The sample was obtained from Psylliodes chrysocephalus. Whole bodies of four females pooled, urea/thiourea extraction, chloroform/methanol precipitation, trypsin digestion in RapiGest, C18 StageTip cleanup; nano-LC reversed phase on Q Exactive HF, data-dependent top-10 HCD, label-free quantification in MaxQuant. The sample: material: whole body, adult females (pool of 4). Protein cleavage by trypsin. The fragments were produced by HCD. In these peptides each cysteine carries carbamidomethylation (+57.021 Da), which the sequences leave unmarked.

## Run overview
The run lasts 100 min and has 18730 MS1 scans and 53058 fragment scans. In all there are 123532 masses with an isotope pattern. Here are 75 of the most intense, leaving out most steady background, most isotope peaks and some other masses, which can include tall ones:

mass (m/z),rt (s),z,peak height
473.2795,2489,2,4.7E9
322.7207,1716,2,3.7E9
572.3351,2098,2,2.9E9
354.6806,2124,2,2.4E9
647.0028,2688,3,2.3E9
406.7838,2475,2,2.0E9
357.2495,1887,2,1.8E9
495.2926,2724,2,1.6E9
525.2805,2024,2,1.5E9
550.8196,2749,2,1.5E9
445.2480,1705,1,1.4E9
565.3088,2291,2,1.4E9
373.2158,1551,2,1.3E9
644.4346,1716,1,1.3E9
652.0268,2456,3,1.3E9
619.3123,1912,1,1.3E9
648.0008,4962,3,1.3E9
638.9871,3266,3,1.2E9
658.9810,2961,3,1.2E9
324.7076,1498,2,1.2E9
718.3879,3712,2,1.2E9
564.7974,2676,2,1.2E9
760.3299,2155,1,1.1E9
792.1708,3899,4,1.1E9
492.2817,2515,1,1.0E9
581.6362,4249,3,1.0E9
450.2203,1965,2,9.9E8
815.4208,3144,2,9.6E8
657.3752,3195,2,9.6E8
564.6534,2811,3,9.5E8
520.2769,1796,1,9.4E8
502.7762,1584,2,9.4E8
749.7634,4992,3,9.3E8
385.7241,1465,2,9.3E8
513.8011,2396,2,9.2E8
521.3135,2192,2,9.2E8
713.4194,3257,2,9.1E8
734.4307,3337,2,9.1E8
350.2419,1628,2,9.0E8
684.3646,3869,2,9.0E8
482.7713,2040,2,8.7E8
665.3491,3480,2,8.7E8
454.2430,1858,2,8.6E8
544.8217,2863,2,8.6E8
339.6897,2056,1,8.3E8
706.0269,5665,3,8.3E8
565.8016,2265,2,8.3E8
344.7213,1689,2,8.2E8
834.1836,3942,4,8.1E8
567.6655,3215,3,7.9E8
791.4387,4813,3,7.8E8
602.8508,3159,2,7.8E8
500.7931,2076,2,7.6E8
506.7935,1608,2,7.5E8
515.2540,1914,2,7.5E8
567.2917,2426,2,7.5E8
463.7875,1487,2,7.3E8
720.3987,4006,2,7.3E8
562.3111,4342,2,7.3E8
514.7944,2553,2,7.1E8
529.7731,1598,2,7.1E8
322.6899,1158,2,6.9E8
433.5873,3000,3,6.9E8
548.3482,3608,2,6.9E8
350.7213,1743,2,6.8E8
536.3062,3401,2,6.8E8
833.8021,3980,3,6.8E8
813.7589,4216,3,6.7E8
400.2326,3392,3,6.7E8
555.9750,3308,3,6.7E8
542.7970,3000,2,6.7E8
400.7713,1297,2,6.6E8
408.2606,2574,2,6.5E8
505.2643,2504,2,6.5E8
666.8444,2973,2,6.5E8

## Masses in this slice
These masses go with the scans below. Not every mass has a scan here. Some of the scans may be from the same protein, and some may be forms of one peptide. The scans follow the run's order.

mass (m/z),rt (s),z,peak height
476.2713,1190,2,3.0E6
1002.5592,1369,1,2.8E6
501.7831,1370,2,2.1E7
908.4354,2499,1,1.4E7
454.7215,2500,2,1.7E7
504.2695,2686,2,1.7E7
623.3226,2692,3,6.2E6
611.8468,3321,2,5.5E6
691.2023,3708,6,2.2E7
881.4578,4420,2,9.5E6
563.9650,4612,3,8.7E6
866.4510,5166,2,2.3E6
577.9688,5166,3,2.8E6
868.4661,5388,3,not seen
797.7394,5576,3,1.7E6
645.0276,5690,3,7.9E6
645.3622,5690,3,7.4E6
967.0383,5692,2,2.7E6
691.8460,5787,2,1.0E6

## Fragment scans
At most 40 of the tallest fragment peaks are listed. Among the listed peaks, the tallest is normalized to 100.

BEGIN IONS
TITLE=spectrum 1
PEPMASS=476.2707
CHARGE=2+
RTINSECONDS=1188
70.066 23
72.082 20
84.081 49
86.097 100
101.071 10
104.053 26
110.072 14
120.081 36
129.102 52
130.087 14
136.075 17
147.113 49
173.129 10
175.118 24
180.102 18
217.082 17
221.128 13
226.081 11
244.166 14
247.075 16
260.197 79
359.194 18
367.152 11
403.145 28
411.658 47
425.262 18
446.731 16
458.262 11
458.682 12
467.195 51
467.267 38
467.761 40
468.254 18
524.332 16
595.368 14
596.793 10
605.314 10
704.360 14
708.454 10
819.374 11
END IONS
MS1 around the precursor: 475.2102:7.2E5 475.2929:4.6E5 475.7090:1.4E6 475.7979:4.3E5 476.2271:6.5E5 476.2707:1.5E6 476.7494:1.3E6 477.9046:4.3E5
Interpreted peaks: 86.10 [imm(L/I)], 467.76 [parent-NH3++], 467.27 [parent-H2O++], 175.12 [y1], 72.08 [imm(V)], 425.26 [y3], 524.33 [y4], 110.07 [imm(H)], 595.37 [y5], 226.08 [b2-H2O], 101.07 [a1], 708.45 [y6]
Best candidate: QDIAVHIR
Confidence: strong
From: Ancient conserved domain protein 2 (PSYICH_LOCUS13405, A0A9P0DAV9)

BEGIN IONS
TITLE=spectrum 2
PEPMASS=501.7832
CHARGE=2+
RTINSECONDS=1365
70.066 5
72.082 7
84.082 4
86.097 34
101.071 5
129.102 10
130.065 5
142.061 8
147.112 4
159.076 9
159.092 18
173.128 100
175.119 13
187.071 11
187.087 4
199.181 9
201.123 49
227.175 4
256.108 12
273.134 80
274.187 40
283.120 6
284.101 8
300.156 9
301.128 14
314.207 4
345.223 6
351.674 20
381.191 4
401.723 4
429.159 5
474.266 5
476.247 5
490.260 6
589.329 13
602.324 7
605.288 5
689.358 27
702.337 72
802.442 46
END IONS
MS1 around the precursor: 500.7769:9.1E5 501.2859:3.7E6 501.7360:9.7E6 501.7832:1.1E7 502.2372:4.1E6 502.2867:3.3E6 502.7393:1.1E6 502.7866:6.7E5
Interpreted peaks: 173.13 [a2], 201.12 [b2], 802.44 [y7], 86.10 [imm(L/I)], 689.36 [y6], 175.12 [y1], 187.07 [internal EG], 300.16 [internal EGI], 159.08 [internal EG-CO], 602.32 [y5], 72.08 [imm(V)], 345.22 [y3], 101.07 [imm(Q)], 474.27 [y4], 314.21 [b3], 401.72 [y7++]
Best candidate: TVLSQEGIR
Confidence: very strong
From: glutathione transferase (PSYICH_LOCUS2825, A0A9P0CIJ5)

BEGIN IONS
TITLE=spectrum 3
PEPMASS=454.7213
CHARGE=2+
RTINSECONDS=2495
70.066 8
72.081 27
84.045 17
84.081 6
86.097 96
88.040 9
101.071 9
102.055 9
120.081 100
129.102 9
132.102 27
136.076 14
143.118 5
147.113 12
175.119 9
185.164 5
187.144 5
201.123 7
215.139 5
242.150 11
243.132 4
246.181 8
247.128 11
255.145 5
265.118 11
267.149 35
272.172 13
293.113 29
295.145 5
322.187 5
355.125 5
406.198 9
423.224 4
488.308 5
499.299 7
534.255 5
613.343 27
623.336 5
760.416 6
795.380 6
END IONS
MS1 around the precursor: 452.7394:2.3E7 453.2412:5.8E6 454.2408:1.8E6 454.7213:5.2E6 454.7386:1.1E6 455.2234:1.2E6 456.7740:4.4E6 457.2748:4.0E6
Interpreted peaks: 86.10 [imm(L/I)], 293.11 [b2], 132.10 [y1], 84.05 [imm(E-H2O)], 136.08 [imm(Y)], 265.12 [a2], 247.13 [y2], 102.06 [imm(E)], 406.20 [b3], 88.04 [imm(D)], 101.07 [imm(Q)], 534.26 [b4]
Best candidate: YELQQDL
Confidence: strong
From: glutathione transferase (PSYICH_LOCUS2825, A0A9P0CIJ5)

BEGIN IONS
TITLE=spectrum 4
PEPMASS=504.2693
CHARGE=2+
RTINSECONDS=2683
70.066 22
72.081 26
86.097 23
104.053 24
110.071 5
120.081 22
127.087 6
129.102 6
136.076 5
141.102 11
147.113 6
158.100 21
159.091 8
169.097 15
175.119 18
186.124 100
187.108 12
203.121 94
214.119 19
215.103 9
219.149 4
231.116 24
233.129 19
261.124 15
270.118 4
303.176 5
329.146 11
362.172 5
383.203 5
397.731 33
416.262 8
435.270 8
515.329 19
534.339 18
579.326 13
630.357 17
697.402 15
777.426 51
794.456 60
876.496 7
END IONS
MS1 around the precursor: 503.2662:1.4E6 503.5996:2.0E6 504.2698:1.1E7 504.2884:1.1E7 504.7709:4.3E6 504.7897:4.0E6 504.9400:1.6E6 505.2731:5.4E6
Interpreted peaks: 203.12 [a2], 777.43 [y6], 72.08 [imm(V)], 231.12 [b2], 104.05 [imm(M)], 86.10 [imm(L/I)], 120.08 [imm(F)], 515.33 [y4], 175.12 [y1], 630.36 [y5], 187.11 [internal DV-CO], 215.10 [internal DV], 416.26 [y3], 876.50 [y7], 303.18 [y2], 362.17 [internal VFD]
Best candidate: MVFDVIQR
Confidence: very strong
From: Guanine nucleotide-binding protein G(O) subunit alpha (PSYICH_LOCUS7928, A0A9P0GDS0)

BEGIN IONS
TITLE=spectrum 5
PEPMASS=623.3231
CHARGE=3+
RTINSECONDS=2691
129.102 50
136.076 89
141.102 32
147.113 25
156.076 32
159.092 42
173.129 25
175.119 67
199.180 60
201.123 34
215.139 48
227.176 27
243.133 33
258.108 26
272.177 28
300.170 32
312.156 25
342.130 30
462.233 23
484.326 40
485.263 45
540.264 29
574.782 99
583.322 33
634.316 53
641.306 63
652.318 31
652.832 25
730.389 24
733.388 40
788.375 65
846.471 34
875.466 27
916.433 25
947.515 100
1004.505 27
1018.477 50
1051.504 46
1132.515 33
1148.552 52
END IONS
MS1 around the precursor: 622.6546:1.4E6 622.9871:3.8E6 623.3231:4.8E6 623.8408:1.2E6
Interpreted peaks: none made
Best candidate: unassigned

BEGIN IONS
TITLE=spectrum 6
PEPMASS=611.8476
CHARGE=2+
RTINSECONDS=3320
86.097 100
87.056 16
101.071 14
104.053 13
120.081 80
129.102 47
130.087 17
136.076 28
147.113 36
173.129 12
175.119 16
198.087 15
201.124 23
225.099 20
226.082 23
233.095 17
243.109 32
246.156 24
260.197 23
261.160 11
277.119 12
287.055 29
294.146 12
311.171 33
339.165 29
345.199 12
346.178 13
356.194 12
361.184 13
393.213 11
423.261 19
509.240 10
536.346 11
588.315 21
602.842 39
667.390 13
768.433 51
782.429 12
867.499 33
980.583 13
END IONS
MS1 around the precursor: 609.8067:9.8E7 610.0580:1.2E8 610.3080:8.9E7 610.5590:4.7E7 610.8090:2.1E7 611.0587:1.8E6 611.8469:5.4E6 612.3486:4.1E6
Interpreted peaks: 86.10 [imm(L/I)], 768.43 [y6], 129.10 [y1-H2O], 602.84 [parent-H2O++], 147.11 [y1], 867.50 [y7], 243.11 [b2], 339.17 [b3-NH3], 136.08 [imm(Y)], 260.20 [y2], 226.08 [b2-NH3], 201.12 [internal VT], 225.10 [b2-H2O], 423.26 [y3], 130.09 [y1-NH3], 233.10 [internal TM], 87.06 [imm(N)], 101.07 [a1], 104.05 [imm(M)], 980.58 [y8], 346.18 [internal TML], 667.39 [y5], 782.43 [b7-H2O], 173.13 [internal VT-CO], 356.19 [b3], 536.35 [y4], 509.24 [internal TMLY]
Best candidate: QNIVTMLYIK
Confidence: very strong
From: Ancient conserved domain protein 2 (PSYICH_LOCUS13405, A0A9P0DAV9)

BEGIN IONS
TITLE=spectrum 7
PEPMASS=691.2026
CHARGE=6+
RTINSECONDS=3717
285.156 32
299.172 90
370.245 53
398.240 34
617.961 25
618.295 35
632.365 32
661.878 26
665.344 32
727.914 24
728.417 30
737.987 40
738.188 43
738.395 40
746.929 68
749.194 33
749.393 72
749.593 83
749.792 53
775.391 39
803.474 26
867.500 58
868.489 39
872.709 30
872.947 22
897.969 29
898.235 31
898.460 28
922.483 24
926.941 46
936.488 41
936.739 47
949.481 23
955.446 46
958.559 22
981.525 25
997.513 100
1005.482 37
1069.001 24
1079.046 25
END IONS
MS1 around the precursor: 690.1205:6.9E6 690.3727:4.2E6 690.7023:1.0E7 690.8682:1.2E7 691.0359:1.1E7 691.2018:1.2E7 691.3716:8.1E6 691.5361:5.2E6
Interpreted peaks: none made
Best candidate: none found

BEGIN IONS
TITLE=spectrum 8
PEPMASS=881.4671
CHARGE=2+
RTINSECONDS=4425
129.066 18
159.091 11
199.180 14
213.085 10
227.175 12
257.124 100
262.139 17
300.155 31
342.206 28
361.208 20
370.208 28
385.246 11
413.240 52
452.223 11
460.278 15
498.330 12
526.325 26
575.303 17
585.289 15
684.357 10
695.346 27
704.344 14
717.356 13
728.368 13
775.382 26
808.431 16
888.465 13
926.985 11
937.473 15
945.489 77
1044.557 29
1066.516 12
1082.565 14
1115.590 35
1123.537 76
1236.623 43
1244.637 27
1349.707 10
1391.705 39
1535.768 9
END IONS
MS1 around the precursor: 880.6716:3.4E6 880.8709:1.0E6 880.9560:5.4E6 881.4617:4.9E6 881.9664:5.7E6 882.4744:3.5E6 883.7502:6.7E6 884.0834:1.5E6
Interpreted peaks: 1123.54 [y10], 413.24 [b4], 1236.62 [y11], 300.16 [internal LDA], 342.21 [b3], 695.35 [y6], 526.33 [b5], 808.43 [y7], 937.47 [y8], 199.18 [a2], 227.18 [b2], 1066.52 [y9], 498.33 [a5], 385.25 [a4], 452.22 [y3], 1349.71 [y12], 1535.77 [y14]
Best candidate: ILDALLGEEIGSVYNR
Confidence: strong
From: Ancient conserved domain protein 2 (PSYICH_LOCUS13405, A0A9P0DAV9)
Probably mixed in: GAQIFEAVGLAEDVVDK (2+), giving 129.07 [b2], 257.12 [b3], 262.14 [y2], 361.21 [y3], 370.21 [b4], 460.28 [y4], 575.30 [y5], 704.34 [y6], 717.36 [b7], 775.38 [y7], 888.47 [y8], 945.49 [y9], 1044.56 [y10], 1115.59 [y11], 1244.64 [y12], 1391.71 [y13]

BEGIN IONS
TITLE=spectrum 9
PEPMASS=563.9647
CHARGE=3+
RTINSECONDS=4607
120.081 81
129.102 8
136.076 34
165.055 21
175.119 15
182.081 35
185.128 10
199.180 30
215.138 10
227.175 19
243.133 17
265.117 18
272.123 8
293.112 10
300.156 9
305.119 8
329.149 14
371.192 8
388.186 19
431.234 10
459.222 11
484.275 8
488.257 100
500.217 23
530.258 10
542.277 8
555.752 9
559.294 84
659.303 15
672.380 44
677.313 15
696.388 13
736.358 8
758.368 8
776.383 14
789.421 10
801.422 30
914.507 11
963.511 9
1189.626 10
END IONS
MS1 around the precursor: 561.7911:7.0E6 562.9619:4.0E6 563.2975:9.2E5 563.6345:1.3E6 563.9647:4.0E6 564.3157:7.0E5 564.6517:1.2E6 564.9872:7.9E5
Interpreted peaks: 488.26 [y5], 559.29 [y6], 672.38 [y7], 136.08 [imm(Y)], 801.42 [y8], 388.19 [b3-H2O], 265.12 [a2], 243.13 [internal LE], 659.30 [b6-H2O], 175.12 [y1], 677.31 [b6], 776.38 [b7], 914.51 [y9], 459.22 [b4-H2O], 215.14 [internal LE-CO], 530.26 [b5-H2O], 431.23 [y4], 293.11 [b2], 185.13 [internal LA], 300.16 [internal AEV], 371.19 [internal AAEV], 272.12 [internal AAE], 758.37 [b7-H2O]
Best candidate: EYLAAEVLELAGNAAR
Confidence: very strong
From: Histone H2A (PSYICH_LOCUS9137, A0A9P0CU02)

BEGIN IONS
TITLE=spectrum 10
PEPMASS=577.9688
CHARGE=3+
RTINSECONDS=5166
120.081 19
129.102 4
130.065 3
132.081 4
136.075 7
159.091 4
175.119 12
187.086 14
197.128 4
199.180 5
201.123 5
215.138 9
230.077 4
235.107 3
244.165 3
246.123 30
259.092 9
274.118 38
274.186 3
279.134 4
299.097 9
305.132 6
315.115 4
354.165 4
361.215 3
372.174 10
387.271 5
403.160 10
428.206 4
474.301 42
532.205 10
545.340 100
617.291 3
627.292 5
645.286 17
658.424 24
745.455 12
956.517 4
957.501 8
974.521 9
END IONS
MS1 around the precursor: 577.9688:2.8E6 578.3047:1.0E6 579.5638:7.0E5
Interpreted peaks: 545.34 [y5], 474.30 [y4], 274.12 [b2], 246.12 [a2], 658.42 [y6], 645.29 [b5], 745.46 [y7], 175.12 [y1], 532.21 [b4], 403.16 [b3], 372.17 [internal EEL], 259.09 [internal EE], 974.52 [y9], 957.50 [y9-NH3], 387.27 [y3], 201.12 [internal SL], 159.09 [imm(W)], 354.17 [internal EEL-H2O], 956.52 [y9-H2O], 230.08 [internal DN], 274.19 [y2], 617.29 [a5]
Best candidate: SWEELIDNSLASLVR
Confidence: very strong
From: Kinesin-like protein (PSYICH_LOCUS826, A0A9P0CAY1)

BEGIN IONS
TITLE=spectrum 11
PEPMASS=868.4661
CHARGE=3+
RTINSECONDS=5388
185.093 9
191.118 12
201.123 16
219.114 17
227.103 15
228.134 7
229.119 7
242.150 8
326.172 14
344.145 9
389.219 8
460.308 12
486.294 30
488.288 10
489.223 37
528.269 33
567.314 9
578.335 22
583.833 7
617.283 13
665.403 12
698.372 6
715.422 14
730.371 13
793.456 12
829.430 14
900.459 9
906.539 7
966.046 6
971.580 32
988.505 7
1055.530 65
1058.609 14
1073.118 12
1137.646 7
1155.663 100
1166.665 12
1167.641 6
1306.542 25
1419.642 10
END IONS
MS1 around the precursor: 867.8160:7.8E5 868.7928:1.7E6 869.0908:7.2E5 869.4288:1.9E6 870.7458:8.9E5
Interpreted peaks: none made
Best candidate: no peptide assigned

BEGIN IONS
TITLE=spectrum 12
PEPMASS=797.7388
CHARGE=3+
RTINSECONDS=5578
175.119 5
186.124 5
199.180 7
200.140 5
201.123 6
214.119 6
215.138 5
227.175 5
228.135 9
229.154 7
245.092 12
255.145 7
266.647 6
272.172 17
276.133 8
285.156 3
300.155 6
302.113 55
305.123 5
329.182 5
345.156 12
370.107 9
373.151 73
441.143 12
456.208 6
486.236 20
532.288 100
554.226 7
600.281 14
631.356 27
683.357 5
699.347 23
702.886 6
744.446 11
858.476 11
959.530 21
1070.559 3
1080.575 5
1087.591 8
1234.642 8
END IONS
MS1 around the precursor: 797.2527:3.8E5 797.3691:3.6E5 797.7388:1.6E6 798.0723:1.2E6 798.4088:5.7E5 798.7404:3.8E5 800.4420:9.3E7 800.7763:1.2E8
Interpreted peaks: none made
Best candidate: no peptide assigned

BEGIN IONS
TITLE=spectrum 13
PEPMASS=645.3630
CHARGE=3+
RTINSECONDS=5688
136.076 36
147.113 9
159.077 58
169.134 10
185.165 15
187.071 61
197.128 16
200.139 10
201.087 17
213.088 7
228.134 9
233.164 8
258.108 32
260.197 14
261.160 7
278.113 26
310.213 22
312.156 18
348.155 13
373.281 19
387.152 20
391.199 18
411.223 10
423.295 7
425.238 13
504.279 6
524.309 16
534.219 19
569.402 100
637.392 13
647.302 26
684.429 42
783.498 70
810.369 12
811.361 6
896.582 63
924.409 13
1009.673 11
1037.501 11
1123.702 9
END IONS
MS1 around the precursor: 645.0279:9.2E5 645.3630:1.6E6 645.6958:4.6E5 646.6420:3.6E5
Interpreted peaks: 569.40 [y5], 783.50 [y7], 896.58 [y8], 187.07 [b2], 159.08 [a2], 684.43 [y6], 136.08 [imm(Y)], 258.11 [b3], 647.30 [b6], 278.11 [internal YN], 310.21 [internal PVI], 387.15 [b4], 534.22 [b5], 373.28 [y3], 391.20 [internal LYN], 312.16 [internal VDP], 201.09 [internal AE], 197.13 [internal PV], 260.20 [y2], 348.16 [internal AEF], 425.24 [internal LVDP], 924.41 [b8], 810.37 [b7], 1009.67 [y9], 1037.50 [b9], 411.22 [internal VDPV], 169.13 [internal PV-CO], 200.14 [internal NI-CO], 147.11 [y1], 228.13 [internal NI], 1123.70 [y10], 233.16 [internal FL-CO], 213.09 [internal DP], 261.16 [internal FL], 423.30 [internal PVIL], 504.28 [internal LYNI]
Best candidate: DAAEFLYNILVDPVILK at M+1
Confidence: very strong
From: Signal recognition particle receptor subunit beta (PSYICH_LOCUS11874, A0A9P0GEG0)

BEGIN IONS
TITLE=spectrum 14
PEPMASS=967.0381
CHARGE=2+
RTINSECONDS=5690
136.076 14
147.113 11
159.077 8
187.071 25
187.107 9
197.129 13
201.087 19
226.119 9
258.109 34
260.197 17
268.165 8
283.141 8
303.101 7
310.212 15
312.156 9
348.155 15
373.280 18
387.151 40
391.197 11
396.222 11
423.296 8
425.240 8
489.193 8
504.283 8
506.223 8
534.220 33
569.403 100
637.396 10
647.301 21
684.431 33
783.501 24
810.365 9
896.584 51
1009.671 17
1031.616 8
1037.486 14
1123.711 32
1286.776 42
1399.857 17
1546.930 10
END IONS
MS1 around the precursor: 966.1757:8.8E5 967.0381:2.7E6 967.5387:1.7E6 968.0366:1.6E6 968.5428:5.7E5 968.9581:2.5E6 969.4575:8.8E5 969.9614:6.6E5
Interpreted peaks: 569.40 [y5], 896.58 [y8], 1286.78 [y11], 387.15 [b4], 258.11 [b3], 684.43 [y6], 534.22 [b5], 1123.71 [y10], 187.07 [b2], 783.50 [y7], 647.30 [b6], 201.09 [internal AE], 373.28 [y3], 1009.67 [y9], 1399.86 [y12], 260.20 [y2], 310.21 [internal PVI], 348.16 [internal AEF], 1037.49 [b9], 136.08 [imm(Y)], 197.13 [internal PV], 391.20 [internal LYN], 147.11 [y1], 1546.93 [y13], 312.16 [internal VDP], 810.37 [b7], 504.28 [internal LYNI], 425.24 [internal LVDP], 506.22 [a5], 423.30 [internal PVIL], 159.08 [a2]
Best candidate: DAAEFLYNILVDPVILK
Confidence: very strong
From: Signal recognition particle receptor subunit beta (PSYICH_LOCUS11874, A0A9P0GEG0)

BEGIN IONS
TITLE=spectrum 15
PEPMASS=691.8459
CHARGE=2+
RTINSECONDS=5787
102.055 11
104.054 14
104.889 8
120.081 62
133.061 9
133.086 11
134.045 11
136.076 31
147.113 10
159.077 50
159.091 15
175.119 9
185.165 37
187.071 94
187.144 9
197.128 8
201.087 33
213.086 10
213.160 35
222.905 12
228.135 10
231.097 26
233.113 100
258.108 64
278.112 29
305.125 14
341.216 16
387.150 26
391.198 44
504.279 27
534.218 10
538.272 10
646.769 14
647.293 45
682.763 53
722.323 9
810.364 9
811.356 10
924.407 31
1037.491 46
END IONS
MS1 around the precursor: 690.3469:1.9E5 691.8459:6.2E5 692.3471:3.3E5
Compared with scan 14, this peptide measures about 550.38 Da lighter. Shared peaks include that scan's b2, b3, b4, b5, b7 and b9. Moved by the same mass: that scan's y6 to 134.05 (y1 here), y7 to 233.11 (y2 here).
Interpreted peaks: 233.11 [y2], 187.07 [b2], 258.11 [b3], 120.08 [imm(F)], 159.08 [a2], 1037.49 [b9], 391.20 [internal LYN], 185.17 [internal LV-CO], 213.16 [internal LV], 201.09 [internal AE], 136.08 [imm(Y)], 924.41 [b8], 278.11 [internal YN], 504.28 [internal LYNI], 387.15 [b4], 341.22 [internal NIL], 134.05 [y1], 102.06 [imm(E)], 228.14 [internal NI], 534.22 [b5], 810.36 [b7]
Best candidate: DAAEFLYNILVD
Confidence: very strong
From: Signal recognition particle receptor subunit beta (PSYICH_LOCUS11874, A0A9P0GEG0)

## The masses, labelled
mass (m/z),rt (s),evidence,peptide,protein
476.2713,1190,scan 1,QDIAVHIR,Ancient conserved domain protein 2 (A0A9P0DAV9)
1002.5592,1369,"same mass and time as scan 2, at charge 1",TVLSQEGIR,glutathione transferase (A0A9P0CIJ5)
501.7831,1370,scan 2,TVLSQEGIR,glutathione transferase (A0A9P0CIJ5)
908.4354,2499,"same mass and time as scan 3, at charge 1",YELQQDL,glutathione transferase (A0A9P0CIJ5)
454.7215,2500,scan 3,YELQQDL,glutathione transferase (A0A9P0CIJ5)
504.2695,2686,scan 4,MVFDVIQR,Guanine nucleotide-binding protein G(O) subunit alpha (A0A9P0GDS0)
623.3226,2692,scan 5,unassigned,-
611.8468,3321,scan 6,QNIVTMLYIK,Ancient conserved domain protein 2 (A0A9P0DAV9)
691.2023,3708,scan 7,unassigned,-
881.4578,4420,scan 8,ILDALLGEEIGSVYNR,Ancient conserved domain protein 2 (A0A9P0DAV9)
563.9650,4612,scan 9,EYLAAEVLELAGNAAR,Histone H2A (A0A9P0CU02)
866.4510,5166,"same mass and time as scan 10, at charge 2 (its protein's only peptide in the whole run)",SWEELIDNSLASLVR,Kinesin-like protein (A0A9P0CAY1) (rests on one peptide)
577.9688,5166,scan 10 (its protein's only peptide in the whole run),SWEELIDNSLASLVR,Kinesin-like protein (A0A9P0CAY1) (rests on one peptide)
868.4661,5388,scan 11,unassigned,-
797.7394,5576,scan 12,unassigned,-
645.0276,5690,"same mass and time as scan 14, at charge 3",DAAEFLYNILVDPVILK,Signal recognition particle receptor subunit beta (A0A9P0GEG0)
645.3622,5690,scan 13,DAAEFLYNILVDPVILK at M+1,Signal recognition particle receptor subunit beta (A0A9P0GEG0)
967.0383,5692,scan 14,DAAEFLYNILVDPVILK,Signal recognition particle receptor subunit beta (A0A9P0GEG0)
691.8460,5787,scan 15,DAAEFLYNILVD,Signal recognition particle receptor subunit beta (A0A9P0GEG0)

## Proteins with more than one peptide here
- Scans 1, 6 and 8: 3 peptides of Ancient conserved domain protein 2 (PSYICH_LOCUS13405, A0A9P0DAV9). These scans cover residues 455-470, 548-557 and 715-722 of its 917 residues.
- Scans 2 and 3: 2 peptides of glutathione transferase (PSYICH_LOCUS2825, A0A9P0CIJ5). These scans cover residues 183-191 and 206-212 of its 212 residues.
- Scans 13, 14 and 15: 2 peptides of Signal recognition particle receptor subunit beta (PSYICH_LOCUS11874, A0A9P0GEG0). These scans cover residues 128-144 of its 241 residues.